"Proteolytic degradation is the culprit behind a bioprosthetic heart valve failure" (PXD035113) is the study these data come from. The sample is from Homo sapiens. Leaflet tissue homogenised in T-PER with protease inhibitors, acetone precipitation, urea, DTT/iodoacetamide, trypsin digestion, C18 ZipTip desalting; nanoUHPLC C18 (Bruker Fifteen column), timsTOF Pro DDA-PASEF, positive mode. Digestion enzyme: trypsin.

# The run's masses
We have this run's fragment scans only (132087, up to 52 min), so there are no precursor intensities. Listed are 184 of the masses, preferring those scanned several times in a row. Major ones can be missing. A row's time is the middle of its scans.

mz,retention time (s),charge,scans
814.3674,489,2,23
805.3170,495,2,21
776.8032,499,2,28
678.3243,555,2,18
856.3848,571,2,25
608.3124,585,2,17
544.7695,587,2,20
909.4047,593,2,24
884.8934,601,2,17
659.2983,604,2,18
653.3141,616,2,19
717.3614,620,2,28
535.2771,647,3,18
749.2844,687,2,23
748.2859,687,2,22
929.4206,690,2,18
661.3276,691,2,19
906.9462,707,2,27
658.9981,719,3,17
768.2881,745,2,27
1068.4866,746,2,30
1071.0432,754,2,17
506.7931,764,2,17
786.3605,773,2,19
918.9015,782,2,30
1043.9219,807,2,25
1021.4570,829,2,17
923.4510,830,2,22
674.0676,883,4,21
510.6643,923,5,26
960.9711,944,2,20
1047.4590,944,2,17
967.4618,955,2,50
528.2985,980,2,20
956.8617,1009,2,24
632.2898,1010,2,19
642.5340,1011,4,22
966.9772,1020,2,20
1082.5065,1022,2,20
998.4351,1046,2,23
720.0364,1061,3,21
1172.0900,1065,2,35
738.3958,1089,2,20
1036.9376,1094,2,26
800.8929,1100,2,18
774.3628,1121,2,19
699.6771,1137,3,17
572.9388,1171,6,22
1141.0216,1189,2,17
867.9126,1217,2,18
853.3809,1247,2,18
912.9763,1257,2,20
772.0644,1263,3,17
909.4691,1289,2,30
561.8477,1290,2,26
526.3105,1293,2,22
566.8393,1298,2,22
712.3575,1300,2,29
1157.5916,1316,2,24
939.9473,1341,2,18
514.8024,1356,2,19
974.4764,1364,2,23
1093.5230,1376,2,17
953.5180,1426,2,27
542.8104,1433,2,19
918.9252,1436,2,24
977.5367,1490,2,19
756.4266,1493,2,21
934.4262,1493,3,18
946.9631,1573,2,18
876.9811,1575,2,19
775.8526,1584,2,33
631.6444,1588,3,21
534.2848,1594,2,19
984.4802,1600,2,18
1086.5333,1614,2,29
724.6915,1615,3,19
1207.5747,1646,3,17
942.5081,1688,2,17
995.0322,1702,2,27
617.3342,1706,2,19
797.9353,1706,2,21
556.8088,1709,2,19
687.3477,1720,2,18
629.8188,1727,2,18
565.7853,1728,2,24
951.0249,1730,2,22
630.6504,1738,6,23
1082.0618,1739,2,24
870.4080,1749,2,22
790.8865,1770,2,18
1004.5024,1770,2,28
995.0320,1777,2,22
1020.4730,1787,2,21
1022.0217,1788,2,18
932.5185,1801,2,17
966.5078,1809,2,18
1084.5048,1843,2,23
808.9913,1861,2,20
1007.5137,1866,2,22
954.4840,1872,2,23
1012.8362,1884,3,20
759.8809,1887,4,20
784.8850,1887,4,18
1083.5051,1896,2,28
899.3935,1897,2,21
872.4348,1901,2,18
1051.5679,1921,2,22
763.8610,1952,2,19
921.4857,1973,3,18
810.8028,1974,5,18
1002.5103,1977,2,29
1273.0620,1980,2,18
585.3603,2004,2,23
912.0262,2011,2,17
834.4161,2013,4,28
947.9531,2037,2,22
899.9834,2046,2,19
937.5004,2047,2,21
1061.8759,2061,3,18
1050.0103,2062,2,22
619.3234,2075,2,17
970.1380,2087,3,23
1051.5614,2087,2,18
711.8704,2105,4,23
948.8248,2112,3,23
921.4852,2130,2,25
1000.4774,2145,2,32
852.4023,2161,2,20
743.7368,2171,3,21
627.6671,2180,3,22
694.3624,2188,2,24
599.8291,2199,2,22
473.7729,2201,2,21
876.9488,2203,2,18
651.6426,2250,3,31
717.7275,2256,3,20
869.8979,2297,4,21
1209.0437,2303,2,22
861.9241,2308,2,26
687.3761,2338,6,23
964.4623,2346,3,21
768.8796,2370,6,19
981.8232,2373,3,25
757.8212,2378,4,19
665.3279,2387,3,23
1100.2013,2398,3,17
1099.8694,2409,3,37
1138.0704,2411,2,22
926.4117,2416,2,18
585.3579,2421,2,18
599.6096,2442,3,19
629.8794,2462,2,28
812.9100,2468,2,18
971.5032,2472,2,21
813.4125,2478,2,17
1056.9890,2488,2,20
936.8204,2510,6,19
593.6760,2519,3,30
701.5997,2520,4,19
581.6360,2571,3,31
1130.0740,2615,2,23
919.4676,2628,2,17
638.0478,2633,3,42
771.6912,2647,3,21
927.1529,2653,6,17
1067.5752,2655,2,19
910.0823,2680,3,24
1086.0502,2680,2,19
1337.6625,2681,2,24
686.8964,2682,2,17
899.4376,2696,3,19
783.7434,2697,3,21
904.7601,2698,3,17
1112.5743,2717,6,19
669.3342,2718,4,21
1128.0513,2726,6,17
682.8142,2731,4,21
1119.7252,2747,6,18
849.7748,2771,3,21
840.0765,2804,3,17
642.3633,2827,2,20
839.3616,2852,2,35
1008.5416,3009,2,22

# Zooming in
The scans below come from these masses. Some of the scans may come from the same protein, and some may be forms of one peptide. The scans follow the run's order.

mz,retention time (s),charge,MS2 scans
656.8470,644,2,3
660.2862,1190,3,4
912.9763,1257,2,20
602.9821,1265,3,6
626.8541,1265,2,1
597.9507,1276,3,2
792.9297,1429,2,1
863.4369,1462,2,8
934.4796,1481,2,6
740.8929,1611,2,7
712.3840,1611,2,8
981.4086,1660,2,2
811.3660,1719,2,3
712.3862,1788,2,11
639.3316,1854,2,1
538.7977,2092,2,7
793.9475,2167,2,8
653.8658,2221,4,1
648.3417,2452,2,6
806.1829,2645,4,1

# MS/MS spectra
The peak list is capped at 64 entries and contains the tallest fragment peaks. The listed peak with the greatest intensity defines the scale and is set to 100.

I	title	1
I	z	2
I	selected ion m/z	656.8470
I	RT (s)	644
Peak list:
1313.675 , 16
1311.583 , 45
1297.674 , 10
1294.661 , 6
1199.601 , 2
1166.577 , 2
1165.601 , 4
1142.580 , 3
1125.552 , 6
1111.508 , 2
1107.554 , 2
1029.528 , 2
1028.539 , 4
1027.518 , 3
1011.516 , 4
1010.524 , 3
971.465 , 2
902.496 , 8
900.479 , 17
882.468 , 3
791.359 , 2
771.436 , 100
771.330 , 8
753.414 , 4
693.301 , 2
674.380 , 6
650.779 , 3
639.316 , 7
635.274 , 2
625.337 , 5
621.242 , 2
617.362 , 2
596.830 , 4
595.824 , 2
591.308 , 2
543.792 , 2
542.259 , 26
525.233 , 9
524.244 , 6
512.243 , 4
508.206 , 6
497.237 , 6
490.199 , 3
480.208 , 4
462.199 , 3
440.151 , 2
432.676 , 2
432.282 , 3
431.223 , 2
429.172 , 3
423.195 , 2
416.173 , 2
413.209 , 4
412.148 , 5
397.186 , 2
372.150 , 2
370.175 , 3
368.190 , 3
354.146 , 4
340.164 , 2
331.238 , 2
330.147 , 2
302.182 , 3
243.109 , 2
Candidate: LGNQEPGGQTALK
Confidence in the match: very high
Other contenders: none close
Protein: Alpha-2-antiplasmin (SERPINF2, P08697)
Ions assigned:
mz,ion
243.11,internal NQ
331.24,y3
340.16,internal PGGQ
372.15,internal NQE
429.17,internal GNQE
432.28,y4
512.24,internal PGGQTA
524.24,b5-H2O
525.23,b5-NH3
542.26,b5
617.36,y6
639.32,b6
674.38,y7
771.44,y8
882.47,y9-H2O
900.48,y9
1010.52,y10-H2O
1011.52,y10-NH3
1028.54,y10
1125.55,y11-NH3
1142.58,y11
1166.58,b12
1199.60,y12

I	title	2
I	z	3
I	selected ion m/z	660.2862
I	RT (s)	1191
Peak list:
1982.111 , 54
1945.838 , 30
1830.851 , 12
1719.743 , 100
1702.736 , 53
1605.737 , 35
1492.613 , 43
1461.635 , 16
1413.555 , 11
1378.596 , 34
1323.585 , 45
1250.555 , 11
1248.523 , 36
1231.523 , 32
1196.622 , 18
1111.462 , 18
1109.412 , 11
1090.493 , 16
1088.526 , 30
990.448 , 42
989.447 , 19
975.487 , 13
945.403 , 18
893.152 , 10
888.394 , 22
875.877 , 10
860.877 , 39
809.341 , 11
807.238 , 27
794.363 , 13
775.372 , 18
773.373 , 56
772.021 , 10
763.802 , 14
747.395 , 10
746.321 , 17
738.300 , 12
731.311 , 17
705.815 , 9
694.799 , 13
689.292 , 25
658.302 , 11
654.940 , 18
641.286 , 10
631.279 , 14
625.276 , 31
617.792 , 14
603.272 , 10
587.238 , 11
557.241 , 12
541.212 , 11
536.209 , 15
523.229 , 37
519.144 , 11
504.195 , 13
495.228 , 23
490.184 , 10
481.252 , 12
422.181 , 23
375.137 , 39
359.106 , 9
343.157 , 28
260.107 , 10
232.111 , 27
Candidate: C(+57.02)VDINEC(+57.02)VTDLHTC(+57.02)SR
Confidence in the match: very high
Other contenders: none close
Protein: a variant or close relative of Fibulin-2 (FBLN2, P98095)
Ions assigned:
mz,ion
232.11,a2
260.11,b2
375.14,b3
422.18,y3
495.23,y8++
523.23,y4
689.29,y11++
731.31,b6
746.32,y12++
773.37,y6
888.39,y7
989.45,y8
1088.53,y9
1231.52,y10-NH3
1702.74,y14-NH3
1719.74,y14

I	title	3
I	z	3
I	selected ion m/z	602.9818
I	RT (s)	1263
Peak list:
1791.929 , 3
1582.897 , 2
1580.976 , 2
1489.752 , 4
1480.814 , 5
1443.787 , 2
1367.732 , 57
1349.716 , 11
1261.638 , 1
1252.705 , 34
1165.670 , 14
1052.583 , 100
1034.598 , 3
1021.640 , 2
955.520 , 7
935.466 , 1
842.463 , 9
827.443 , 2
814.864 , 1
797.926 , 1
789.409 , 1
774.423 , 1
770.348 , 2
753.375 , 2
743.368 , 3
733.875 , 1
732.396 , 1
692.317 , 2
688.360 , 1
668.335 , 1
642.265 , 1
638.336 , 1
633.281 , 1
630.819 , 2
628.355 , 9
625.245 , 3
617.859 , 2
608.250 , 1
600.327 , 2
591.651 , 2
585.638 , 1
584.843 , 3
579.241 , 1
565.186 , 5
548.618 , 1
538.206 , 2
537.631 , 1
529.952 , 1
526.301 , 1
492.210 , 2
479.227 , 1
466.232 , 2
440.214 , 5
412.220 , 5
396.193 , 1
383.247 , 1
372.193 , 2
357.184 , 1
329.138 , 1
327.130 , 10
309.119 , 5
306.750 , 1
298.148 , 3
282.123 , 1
Candidate: (-18.01)-ETNLDSLPLVDTHSKR
Confidence in the match: moderate
Other contenders: none close
Protein: Vimentin (VIM, P08670), if the peptide is right
Ions assigned:
mz,ion
309.12,b3-H2O
327.13,b3
372.19,y6++
412.22,a4
440.21,b4
538.21,b5-NH3
617.86,y11-H2O++
625.25,b6-NH3
628.36,y5
642.27,b6
732.40,y13-NH3++
743.37,y6
789.41,y14-NH3++
797.93,y14++
842.46,y7
955.52,y8
1052.58,y9
1165.67,y10
1252.71,y11
1349.72,y12-H2O
1367.73,y12
1480.81,y13

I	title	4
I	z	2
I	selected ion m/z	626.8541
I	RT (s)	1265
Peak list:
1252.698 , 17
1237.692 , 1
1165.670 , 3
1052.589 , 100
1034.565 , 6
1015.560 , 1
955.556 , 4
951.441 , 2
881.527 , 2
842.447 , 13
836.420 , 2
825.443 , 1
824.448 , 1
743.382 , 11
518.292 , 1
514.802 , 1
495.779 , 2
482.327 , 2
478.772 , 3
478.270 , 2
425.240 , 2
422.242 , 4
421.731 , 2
Candidate: SLPLVDTHSKR
Confidence in the match: very high
Other contenders: none close
Protein: Vimentin (VIM, P08670)
Ions assigned:
mz,ion
421.73,y7++
425.24,internal PLVD
478.27,y8++
743.38,y6
824.45,y7-H2O
842.45,y7
1034.57,y9-H2O
1052.59,y9
1165.67,y10
1252.70,precursor

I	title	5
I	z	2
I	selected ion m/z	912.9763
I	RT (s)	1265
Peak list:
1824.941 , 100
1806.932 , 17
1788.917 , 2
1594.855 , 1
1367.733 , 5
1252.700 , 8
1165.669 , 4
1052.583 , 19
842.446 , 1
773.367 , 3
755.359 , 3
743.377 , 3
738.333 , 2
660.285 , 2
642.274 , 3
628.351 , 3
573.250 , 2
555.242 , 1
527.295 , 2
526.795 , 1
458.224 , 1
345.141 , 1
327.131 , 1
Relative to scan 4, the neutral mass is about 572.24 Da heavier. The peaks in common include scan 4's y6, y7, y9 and y10.
Candidate: ETNLDSLPLVDTHSKR
Confidence in the match: very high
Other contenders: none close
Protein: Vimentin (VIM, P08670)
Ions assigned:
mz,ion
327.13,b3-H2O
345.14,b3
458.22,b4
526.80,y9++
555.24,b5-H2O
573.25,b5
628.35,y5
642.27,b6-H2O
660.29,b6
743.38,y6
755.36,b7-H2O
773.37,b7
842.45,y7
1052.58,y9
1165.67,y10
1252.70,y11
1367.73,y12
1594.86,y14
1824.94,precursor

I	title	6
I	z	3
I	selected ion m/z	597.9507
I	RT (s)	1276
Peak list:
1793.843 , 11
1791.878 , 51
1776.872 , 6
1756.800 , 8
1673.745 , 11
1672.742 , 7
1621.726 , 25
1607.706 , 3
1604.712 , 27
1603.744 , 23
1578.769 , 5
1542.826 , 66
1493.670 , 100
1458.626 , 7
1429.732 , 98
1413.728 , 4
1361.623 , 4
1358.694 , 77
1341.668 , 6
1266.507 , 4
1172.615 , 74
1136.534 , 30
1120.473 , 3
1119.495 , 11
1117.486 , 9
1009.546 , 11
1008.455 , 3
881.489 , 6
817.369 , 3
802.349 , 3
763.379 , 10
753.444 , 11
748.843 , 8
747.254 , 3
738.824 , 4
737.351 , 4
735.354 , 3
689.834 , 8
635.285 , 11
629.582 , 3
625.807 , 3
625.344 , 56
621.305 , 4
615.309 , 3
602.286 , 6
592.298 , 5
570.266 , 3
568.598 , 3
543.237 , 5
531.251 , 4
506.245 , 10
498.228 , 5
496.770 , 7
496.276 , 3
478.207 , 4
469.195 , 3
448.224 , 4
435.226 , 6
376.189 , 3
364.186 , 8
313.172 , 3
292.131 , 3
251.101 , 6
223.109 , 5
Candidate: (+57.02)-LQDEIQNMKEEMAR
Confidence in the match: high
Other contenders: none close
Protein: Vimentin (VIM, P08670)
Ions assigned:
mz,ion
506.25,y4
543.24,b4
635.29,y5
689.83,y11++
738.82,y12-NH3++
763.38,y6
802.35,y13-H2O++
1008.46,y8
1119.50,y9-NH3
1136.53,y9
1361.62,y11-NH3
1493.67,y12
1603.74,y13-H2O
1604.71,y13-NH3
1621.73,y13

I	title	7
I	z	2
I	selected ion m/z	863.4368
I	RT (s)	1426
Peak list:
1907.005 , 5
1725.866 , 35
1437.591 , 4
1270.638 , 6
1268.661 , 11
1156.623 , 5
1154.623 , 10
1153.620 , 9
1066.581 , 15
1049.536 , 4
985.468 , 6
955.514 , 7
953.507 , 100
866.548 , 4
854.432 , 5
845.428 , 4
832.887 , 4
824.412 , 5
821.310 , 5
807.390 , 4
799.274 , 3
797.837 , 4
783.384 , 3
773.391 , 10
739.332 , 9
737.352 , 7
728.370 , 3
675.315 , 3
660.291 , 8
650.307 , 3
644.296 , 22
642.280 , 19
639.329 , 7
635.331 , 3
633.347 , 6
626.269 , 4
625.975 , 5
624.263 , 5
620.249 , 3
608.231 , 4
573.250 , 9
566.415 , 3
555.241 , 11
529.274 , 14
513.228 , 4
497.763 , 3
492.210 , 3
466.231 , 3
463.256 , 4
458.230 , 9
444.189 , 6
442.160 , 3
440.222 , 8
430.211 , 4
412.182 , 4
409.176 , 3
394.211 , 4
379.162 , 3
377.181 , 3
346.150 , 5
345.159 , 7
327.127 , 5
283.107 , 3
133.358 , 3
Candidate: ETNLDSLPLVDTH(+57.02)SK
Confidence in the match: very low
Other contenders: none close
Protein: Vimentin (VIM, P08670), if the peptide is right
Ions assigned:
mz,ion
327.13,b3-H2O
440.22,b4-H2O
458.23,b4
529.27,y4
555.24,b5-H2O
573.25,b5
642.28,b6-H2O
644.30,y5
660.29,b6
854.43,precursor-H2O++
953.51,y8
1066.58,y9
1153.62,y10
1154.62,y10 isotope
1268.66,y11
1725.87,precursor

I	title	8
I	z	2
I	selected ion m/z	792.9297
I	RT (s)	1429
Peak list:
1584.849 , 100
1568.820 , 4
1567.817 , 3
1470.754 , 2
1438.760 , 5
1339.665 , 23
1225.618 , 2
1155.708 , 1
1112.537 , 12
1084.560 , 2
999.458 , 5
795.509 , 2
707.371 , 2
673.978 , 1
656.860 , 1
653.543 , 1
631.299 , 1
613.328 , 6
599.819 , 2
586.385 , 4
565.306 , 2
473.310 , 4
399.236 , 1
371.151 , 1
Candidate: (+57.02)-HLREYQDLLNVK
Confidence in the match: very low
Other contenders: H(+57.02)LREYQDLLNVK, very low
Positional isomers that this scan does not fully resolve.
Protein: Vimentin (VIM, P08670) (or a close relative), if the peptide is right
Ions assigned (top candidate):
mz,ion
473.31,y4
586.39,y5
613.33,b9++
999.46,b7
1112.54,b8
1225.62,b9
1339.67,b10
1438.76,b11

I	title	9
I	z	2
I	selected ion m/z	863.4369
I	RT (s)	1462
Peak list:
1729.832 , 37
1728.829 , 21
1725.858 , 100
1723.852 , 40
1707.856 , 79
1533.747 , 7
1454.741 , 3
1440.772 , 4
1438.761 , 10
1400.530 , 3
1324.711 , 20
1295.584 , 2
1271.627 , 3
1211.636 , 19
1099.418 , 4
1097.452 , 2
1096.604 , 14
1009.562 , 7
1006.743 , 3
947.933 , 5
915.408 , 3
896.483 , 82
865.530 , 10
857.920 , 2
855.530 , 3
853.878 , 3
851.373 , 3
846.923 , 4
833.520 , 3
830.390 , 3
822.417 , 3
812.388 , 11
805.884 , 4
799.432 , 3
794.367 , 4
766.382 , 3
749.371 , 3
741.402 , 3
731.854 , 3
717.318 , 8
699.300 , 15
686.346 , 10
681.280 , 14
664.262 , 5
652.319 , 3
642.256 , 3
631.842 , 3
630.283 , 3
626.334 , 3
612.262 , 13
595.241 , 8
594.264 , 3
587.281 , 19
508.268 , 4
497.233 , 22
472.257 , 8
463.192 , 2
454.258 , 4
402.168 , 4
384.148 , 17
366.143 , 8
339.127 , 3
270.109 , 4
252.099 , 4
Candidate: E(+57.02)TNLDSLPLVDTHSK
Confidence in the match: low
Other contenders: (+57.02)-ETNLDSLPLVDTHSK, very low
Positional isomers that this scan does not fully resolve.
Protein: Vimentin (VIM, P08670), if the peptide is right
Ions assigned (top candidate):
mz,ion
270.11,b2-H2O
384.15,b3-H2O
402.17,b3
472.26,y4
497.23,b4-H2O
587.28,y5
612.26,b5-H2O
630.28,b5
686.35,y6
699.30,b6-H2O
717.32,b6
799.43,y7
812.39,b7-H2O
830.39,b7
896.48,y8
1009.56,y9
1096.60,y10
1211.64,y11
1324.71,y12
1438.76,y13

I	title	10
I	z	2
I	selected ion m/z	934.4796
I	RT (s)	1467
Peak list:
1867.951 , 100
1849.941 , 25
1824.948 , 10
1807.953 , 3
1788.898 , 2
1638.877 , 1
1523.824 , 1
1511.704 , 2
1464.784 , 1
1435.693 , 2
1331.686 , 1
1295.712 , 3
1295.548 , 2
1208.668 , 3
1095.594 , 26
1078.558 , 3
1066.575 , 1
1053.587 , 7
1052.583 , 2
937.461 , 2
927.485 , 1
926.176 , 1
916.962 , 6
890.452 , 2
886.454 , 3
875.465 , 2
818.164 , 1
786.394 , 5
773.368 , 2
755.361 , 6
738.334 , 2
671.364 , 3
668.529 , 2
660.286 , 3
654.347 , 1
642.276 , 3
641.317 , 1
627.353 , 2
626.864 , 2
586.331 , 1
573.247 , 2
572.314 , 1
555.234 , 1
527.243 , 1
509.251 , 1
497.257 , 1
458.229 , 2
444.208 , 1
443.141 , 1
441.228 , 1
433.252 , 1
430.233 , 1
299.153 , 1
Relative to scan 5, this peptide measures about 43.01 Da heavier. Recurring here: scan 5's b4, b5, b6 and b7. Shifted by that mass: scan 5's y5 to 671.36, y6 to 786.39, y9 to 1095.59, y10 to 1208.67, y11 to 1295.71.
Candidate: ETNLDSLPLVDTHSK(+43.01)R
Confidence in the match: high
Other contenders: none close
Protein: Vimentin (VIM, P08670)
Ions assigned:
mz,ion
430.23,a4
433.25,y3
444.21,internal TNLD
458.23,b4
555.23,b5-H2O
573.25,b5
642.28,b6-H2O
660.29,b6
671.36,y5
755.36,b7-H2O
773.37,b7
786.39,y6
1078.56,y9-NH3
1095.59,y9
1208.67,y10
1295.71,y11
1435.69,b13
1523.82,y13
1867.95,precursor

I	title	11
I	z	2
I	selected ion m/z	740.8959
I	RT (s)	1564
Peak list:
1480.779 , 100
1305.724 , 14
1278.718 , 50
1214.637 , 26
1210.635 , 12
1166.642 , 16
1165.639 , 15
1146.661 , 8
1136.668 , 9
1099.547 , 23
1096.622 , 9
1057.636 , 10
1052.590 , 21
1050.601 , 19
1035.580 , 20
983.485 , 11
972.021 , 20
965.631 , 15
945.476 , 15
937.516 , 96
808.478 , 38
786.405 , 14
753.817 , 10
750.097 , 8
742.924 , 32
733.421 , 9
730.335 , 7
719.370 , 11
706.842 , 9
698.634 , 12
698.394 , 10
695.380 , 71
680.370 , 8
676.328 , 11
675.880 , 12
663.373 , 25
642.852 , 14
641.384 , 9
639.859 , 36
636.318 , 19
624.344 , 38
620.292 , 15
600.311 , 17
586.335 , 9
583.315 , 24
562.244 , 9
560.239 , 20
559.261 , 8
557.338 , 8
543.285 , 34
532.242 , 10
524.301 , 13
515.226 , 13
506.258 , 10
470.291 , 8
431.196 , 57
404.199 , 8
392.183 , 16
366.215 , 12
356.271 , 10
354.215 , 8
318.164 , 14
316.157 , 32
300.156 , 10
Candidate: unidentified

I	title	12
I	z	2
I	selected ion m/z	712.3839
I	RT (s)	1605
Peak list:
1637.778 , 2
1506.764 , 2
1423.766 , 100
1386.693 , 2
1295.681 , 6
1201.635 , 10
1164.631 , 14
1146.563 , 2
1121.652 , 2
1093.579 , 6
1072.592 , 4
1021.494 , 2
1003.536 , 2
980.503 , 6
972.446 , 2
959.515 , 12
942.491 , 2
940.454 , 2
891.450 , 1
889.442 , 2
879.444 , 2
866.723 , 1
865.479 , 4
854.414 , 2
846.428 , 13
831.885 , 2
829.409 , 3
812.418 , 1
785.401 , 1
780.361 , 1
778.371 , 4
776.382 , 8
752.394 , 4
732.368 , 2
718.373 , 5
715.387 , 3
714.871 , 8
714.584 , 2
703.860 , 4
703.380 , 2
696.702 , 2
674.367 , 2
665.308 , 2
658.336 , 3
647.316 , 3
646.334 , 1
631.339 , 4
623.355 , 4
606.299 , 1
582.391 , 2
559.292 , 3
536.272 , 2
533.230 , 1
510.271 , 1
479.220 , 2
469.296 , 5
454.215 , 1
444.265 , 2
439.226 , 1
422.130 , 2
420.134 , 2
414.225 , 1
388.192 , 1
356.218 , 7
Candidate: KMALDIEIATYR
Confidence in the match: very high
Other contenders: none close
Protein: Vimentin (VIM, P08670) (or a close relative)
Ions assigned:
mz,ion
439.23,y3
444.27,b4
510.27,y4
559.29,b5
623.36,y5
703.38,precursor-H2O++
703.86,precursor-NH3++
752.39,y6
865.48,y7
980.50,y8
1093.58,y9
1164.63,y10
1295.68,y11
1423.77,precursor

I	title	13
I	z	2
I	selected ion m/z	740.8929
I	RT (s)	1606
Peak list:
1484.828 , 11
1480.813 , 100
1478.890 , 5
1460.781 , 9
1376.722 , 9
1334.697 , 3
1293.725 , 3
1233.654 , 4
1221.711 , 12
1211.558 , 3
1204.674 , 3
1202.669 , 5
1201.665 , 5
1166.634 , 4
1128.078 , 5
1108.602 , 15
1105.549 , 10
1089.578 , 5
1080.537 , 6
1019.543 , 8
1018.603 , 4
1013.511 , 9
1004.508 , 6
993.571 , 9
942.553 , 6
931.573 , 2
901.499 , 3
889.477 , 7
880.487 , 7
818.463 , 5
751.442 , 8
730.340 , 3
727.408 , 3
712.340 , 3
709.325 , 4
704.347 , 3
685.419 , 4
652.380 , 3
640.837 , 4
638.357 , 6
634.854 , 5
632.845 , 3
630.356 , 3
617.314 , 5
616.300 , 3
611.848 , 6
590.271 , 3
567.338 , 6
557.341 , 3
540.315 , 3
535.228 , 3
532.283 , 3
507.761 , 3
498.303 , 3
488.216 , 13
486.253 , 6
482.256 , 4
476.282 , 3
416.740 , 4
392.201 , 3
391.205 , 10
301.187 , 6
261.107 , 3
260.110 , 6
Candidate: (+57.02)-MALDIEIATYRK
Confidence in the match: low
Other contenders: M(+57.02)ALDIEIATYRK, very low
Positional isomers that this scan does not fully resolve.
Protein: Vimentin (VIM, P08670) (or a close relative), if the peptide is right
Ions assigned (top candidate):
mz,ion
260.11,b2
488.22,b4
638.36,y5
712.34,b6-H2O
730.34,b6
751.44,y6
880.49,y7
993.57,y8
1108.60,y9
1204.67,y10-NH3
1334.70,b11

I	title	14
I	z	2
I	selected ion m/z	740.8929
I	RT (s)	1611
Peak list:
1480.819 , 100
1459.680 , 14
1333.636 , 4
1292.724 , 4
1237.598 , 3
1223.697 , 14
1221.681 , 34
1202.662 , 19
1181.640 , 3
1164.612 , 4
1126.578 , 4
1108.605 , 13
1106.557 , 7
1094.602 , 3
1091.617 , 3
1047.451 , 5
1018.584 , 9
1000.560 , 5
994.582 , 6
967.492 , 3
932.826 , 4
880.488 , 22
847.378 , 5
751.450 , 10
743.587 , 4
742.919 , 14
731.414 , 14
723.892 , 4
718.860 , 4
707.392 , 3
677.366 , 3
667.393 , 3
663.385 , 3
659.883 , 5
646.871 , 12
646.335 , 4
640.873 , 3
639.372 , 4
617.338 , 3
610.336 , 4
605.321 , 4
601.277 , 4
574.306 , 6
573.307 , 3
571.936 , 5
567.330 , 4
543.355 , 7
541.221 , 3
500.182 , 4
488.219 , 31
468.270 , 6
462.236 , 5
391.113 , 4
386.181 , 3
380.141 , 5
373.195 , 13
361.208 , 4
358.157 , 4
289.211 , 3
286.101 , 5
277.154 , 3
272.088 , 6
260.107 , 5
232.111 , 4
Candidate: (+57.02)-MALDIEIATYRK
Confidence in the match: high
Other contenders: none close
Protein: Vimentin (VIM, P08670) (or a close relative)
Ions assigned:
mz,ion
232.11,a2
260.11,b2
373.20,b3
488.22,b4
567.33,y4
646.87,y11++
751.45,y6
880.49,y7
1108.61,y9
1221.68,y10
1292.72,y11

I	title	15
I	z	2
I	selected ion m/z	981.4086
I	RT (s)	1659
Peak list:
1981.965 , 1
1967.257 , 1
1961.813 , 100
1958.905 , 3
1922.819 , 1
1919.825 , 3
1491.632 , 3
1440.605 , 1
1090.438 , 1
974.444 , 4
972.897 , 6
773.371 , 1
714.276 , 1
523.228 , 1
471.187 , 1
Candidate: C(+39.99)VDINEC(+57.02)VTDLHTC(+57.02)SR
Confidence in the match: very low
Other contenders: none close
Protein: a variant or close relative of Fibulin-2 (FBLN2, P98095), if the peptide is right
Ions assigned:
mz,ion
471.19,b4
523.23,y4
714.28,b6
773.37,y6
972.90,precursor-NH3++
1491.63,y12
1961.81,precursor

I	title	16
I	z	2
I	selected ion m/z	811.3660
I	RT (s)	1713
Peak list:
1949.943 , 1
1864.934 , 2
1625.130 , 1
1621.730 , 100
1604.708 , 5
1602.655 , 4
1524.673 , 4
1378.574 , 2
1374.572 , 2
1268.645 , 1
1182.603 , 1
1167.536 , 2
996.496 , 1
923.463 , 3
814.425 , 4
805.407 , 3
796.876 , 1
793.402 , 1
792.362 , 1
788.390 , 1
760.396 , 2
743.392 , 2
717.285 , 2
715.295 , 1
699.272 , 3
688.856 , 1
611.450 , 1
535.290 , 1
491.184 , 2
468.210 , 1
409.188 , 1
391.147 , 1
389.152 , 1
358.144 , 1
Candidate: PPMEEDYPQFGSPK
Confidence in the match: high
Other contenders: none close
Protein: Alpha-2-antiplasmin (SERPINF2, P08697)
Ions assigned:
mz,ion
535.29,y5
699.27,b6
760.40,y7
923.46,y8
1167.54,y10
1378.57,b12
1524.67,y13
1621.73,precursor

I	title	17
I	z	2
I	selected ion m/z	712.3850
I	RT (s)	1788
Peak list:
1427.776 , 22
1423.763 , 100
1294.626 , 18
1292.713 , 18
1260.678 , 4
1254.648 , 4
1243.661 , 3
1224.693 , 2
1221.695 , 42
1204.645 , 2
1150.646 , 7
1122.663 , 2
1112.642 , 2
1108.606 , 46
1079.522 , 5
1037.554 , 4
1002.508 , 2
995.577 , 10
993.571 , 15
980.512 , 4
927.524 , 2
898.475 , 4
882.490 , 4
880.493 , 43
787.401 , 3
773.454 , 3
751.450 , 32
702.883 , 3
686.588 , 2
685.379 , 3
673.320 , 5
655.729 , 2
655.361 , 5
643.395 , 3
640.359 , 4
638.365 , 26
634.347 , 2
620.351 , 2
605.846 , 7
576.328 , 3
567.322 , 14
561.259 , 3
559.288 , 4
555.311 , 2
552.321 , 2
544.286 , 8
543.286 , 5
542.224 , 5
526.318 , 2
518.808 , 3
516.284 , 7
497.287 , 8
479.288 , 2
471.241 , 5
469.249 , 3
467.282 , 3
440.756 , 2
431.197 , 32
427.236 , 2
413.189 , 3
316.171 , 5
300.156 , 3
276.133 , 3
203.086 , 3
Relative to scan 14, this peptide measures about 57.02 Da lighter. Shared peaks include that scan's y4, y6, y7, y9, y10 and y11. Moved by the same mass: that scan's b2 to 203.09, b3 to 316.17, b4 to 431.20.
Candidate: MALDIEIATYRK
Confidence in the match: very high
Other contenders: none close
Protein: Vimentin (VIM, P08670) (or a close relative)
Ions assigned:
mz,ion
203.09,b2
300.16,internal ALD
316.17,b3
413.19,b4-H2O
431.20,b4
440.76,y7++
497.29,y8++
516.28,a5
544.29,b5
567.32,y4
620.35,y5-H2O
638.37,y5
673.32,b6
751.45,y6
880.49,y7
993.57,y8
1108.61,y9
1204.65,y10-NH3
1221.70,y10
1292.71,y11
1423.76,precursor

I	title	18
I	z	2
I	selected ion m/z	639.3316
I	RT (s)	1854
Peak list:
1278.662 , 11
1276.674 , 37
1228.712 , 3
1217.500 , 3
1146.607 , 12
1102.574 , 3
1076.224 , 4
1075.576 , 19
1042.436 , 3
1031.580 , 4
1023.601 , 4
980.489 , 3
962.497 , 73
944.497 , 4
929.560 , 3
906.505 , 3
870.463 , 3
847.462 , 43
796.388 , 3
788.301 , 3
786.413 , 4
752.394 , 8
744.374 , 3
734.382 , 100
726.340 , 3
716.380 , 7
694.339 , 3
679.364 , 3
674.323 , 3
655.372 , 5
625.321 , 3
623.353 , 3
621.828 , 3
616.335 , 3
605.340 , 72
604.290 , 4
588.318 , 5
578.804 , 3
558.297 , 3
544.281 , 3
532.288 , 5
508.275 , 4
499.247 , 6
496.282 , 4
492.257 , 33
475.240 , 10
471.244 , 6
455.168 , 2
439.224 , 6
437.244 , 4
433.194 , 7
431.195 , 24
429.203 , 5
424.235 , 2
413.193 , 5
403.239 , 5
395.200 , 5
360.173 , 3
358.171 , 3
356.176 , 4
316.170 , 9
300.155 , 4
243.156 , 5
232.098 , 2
Compared with scan 17, the neutral mass is about 146.11 Da lighter. Shared peaks include scan 17's b3, b4 and b5. Shifted by that mass, divided by the ion's charge: scan 17's y5 to 492.26 (y4 here), y6 to 605.34 (y5 here), y7 to 734.38 (y6 here), y8 to 847.46 (y7 here), y8++ to 424.24 (y7++ here).
Candidate: MALDIEIAT(-18.01)YR
Confidence in the match: moderate
Other contenders: none close
Protein: Vimentin (VIM, P08670) (or a close relative), if the peptide is right
Ions assigned:
mz,ion
300.16,internal ALD
316.17,b3
413.19,b4-H2O
424.24,y7++
431.20,b4
471.24,internal LDIE
492.26,y4
544.28,b5
588.32,y5-NH3
605.34,y5
716.38,y6-H2O
734.38,y6
786.41,b7
847.46,y7
944.50,y8-H2O
962.50,y8
1075.58,y9
1146.61,y10

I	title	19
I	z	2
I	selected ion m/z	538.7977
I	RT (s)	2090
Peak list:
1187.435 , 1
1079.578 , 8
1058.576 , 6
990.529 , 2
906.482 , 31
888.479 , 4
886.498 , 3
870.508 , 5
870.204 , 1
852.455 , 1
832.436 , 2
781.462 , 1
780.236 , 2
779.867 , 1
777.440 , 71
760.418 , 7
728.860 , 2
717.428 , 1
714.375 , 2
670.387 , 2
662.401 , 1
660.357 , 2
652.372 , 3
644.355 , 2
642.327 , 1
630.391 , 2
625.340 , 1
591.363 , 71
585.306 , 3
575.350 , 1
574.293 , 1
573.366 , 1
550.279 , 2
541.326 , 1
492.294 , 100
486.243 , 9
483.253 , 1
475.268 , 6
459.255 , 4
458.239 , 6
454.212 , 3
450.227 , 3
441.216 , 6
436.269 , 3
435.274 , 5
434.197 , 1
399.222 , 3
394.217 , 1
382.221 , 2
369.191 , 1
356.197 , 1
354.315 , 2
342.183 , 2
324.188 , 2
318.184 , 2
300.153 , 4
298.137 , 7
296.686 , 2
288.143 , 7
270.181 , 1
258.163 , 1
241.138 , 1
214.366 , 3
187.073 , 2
Candidate: GLEWVGFIR
Confidence in the match: very high
Other contenders: none close
Protein: Immunoglobulin heavy variable 3-49 (IGHV3-49, A0A0A0MS15)
Ions assigned:
mz,ion
300.15,b3
318.18,internal GFI
435.27,y3
458.24,a4
475.27,y4-NH3
486.24,b4
492.29,y4
585.31,b5
591.36,y5
642.33,b6
760.42,y6-NH3
777.44,y6
888.48,y7-H2O
906.48,y7

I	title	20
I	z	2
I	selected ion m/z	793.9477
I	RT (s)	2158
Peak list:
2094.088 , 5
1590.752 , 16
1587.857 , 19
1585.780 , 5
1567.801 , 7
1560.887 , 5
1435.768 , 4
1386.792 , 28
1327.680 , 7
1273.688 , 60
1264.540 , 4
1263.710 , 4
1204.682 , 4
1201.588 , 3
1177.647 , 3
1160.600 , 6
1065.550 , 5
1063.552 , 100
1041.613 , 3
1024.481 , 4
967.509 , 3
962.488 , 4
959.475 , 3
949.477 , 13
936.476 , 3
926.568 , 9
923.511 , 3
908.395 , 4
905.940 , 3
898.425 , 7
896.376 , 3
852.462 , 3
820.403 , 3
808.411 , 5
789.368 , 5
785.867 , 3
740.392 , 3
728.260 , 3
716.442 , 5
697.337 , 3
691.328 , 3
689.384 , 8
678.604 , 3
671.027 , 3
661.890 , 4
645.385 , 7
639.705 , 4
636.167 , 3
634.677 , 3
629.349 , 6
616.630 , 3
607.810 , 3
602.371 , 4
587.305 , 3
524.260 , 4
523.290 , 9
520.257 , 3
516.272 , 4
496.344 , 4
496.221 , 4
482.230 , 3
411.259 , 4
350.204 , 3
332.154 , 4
Candidate: ISLPLP(+15.99)NFSSLNLR
Confidence in the match: very low
Other contenders: none close
Protein: Vimentin (VIM, P08670), if the peptide is right
Ions assigned:
mz,ion
411.26,b4
602.37,y5
689.38,y6
967.51,b9-H2O
1063.55,y9
1273.69,y11
1386.79,y12

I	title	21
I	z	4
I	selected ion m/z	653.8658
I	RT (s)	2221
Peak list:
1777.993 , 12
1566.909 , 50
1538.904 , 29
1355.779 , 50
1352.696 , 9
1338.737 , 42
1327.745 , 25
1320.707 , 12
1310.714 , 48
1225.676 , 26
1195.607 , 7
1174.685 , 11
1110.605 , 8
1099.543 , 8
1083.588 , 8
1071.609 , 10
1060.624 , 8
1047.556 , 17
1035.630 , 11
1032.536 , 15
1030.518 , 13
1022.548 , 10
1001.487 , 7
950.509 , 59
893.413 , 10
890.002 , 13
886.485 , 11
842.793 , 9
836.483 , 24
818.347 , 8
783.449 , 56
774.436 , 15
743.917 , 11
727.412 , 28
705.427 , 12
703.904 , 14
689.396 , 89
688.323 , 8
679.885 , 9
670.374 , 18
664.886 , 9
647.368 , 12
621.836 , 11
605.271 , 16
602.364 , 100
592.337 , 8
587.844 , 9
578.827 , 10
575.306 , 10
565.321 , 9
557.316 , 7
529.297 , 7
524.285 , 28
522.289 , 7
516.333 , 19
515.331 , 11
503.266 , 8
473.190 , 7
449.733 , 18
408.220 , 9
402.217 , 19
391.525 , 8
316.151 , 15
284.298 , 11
Candidate: KLLEGEESRISLPLPNFSSLNLR
Confidence in the match: high
Other contenders: none close
Protein: Vimentin (VIM, P08670)
Ions assigned:
mz,ion
515.33,y4
524.29,y9++
602.36,y5
621.84,b11++
670.37,b6
689.40,y6
774.44,b14-H2O++
783.45,b14++
950.51,y8
1047.56,y9
1338.74,b12-NH3

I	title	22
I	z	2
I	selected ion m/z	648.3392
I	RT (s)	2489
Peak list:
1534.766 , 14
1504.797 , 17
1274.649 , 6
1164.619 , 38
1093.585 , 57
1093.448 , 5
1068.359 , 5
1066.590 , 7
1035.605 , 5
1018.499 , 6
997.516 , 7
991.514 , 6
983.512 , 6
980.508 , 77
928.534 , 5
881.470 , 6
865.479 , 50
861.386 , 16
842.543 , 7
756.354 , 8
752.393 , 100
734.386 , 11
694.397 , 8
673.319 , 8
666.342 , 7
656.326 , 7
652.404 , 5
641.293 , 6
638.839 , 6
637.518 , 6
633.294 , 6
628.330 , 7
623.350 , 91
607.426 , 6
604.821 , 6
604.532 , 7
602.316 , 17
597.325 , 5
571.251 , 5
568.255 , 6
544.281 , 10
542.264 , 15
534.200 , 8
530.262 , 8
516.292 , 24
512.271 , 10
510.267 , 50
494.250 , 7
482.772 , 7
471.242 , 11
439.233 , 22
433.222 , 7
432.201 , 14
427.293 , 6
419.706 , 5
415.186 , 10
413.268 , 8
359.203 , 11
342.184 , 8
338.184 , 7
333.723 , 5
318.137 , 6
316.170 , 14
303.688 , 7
Compared with scan 12, the neutral mass is about 128.09 Da lighter. Recurring here: that scan's y3, y4, y5, y6, y7, y8, y9 and y10. Shifted by that mass: scan 12's b4 to 316.17 (b3 here).
Candidate: MALDIEIATYR
Confidence in the match: very high
Other contenders: none close
Protein: Vimentin (VIM, P08670) (or a close relative)
Ions assigned:
mz,ion
316.17,b3
338.18,y2
439.23,y3
471.24,internal LDIE
510.27,y4
544.28,b5
623.35,y5
673.32,b6
734.39,y6-H2O
752.39,y6
865.48,y7
980.51,y8
1093.59,y9
1164.62,y10

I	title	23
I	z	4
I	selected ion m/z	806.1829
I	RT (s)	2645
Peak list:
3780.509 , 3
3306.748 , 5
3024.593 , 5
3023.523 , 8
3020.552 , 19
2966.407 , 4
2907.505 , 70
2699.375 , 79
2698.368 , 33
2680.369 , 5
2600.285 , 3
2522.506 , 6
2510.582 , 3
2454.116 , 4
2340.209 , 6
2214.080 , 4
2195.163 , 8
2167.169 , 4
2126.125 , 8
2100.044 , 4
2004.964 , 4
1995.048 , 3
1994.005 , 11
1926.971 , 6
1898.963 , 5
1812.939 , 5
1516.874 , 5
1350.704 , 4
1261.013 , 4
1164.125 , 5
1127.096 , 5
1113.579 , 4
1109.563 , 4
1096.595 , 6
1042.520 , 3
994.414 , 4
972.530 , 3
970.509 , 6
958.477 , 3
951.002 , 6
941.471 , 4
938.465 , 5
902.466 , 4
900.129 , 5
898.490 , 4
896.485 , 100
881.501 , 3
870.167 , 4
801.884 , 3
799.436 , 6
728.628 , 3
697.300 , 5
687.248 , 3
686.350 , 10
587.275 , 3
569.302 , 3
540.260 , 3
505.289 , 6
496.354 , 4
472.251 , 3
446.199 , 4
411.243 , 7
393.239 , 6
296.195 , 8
Candidate: ISLPLPNFSSLNLRETN(+0.98)LDSLPLVDTHSK
Confidence in the match: low
Other contenders: ISLPLPNFSSLN(+0.98)LRETNLDSLPLVDTHSK, very low
Positional isomers that this scan does not fully resolve.
Protein: Vimentin (VIM, P08670), if the peptide is right
Ions assigned (top candidate):
mz,ion
296.20,b3-H2O
472.25,y4
505.29,y9++
587.28,y5
686.35,y6
799.44,y7
896.49,y8
900.13,y24+++
1096.60,y10
1127.10,y20++
2126.13,b19
2195.16,b20-H2O
2340.21,y21
2680.37,y24-H2O
2698.37,y24
2699.38,y24 isotope

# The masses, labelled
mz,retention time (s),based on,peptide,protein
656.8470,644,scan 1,LGNQEPGGQTALK,SERPINF2
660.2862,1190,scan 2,C(+57.02)VDINEC(+57.02)VTDLHTC(+57.02)SR,a variant or close relative of FBLN2
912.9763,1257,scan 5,ETNLDSLPLVDTHSKR,VIM
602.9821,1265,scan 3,(-18.01)-ETNLDSLPLVDTHSKR (uncertain),"VIM, if the peptide is right"
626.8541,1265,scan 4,SLPLVDTHSKR,VIM
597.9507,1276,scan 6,(+57.02)-LQDEIQNMKEEMAR,VIM
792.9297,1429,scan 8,(+57.02)-HLREYQDLLNVK (only a guess),"VIM (or a close relative), if the peptide is right"
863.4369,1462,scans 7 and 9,E(+57.02)TNLDSLPLVDTHSK (only a guess),"VIM, if the peptide is right"
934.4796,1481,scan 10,ETNLDSLPLVDTHSK(+43.01)R,VIM
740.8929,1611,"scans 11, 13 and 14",(+57.02)-MALDIEIATYRK,VIM (or a close relative)
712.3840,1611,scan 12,KMALDIEIATYR,VIM (or a close relative)
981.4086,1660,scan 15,C(+39.99)VDINEC(+57.02)VTDLHTC(+57.02)SR (only a guess),"a variant or close relative of FBLN2, if the peptide is right"
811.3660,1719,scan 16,PPMEEDYPQFGSPK,SERPINF2
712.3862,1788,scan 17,MALDIEIATYRK,VIM (or a close relative)
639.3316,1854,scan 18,MALDIEIAT(-18.01)YR (uncertain),"VIM (or a close relative), if the peptide is right"
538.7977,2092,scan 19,GLEWVGFIR,IGHV3-49
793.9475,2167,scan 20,ISLPLP(+15.99)NFSSLNLR (only a guess),"VIM, if the peptide is right"
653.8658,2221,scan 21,KLLEGEESRISLPLPNFSSLNLR,VIM
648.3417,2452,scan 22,MALDIEIATYR,VIM (or a close relative)
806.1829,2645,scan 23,ISLPLPNFSSLNLRETN(+0.98)LDSLPLVDTHSK (only a guess),"VIM, if the peptide is right"

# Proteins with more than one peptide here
- Scans 1 and 16: 2 peptides of Alpha-2-antiplasmin (SERPINF2, P08697). These scans cover residues 52-64 and 478-491 of its 491 residues.
- Scans 4, 5, 6, 10, 12, 14, 17, 21 and 22: 7 peptides of Vimentin (VIM, P08670). These scans cover residues 365-378 and 390-440 of its 466 residues. 3 of the peptides could also come from a close relative. Scans 3, 7, 8, 9, 13, 18, 20 and 23 may belong here too.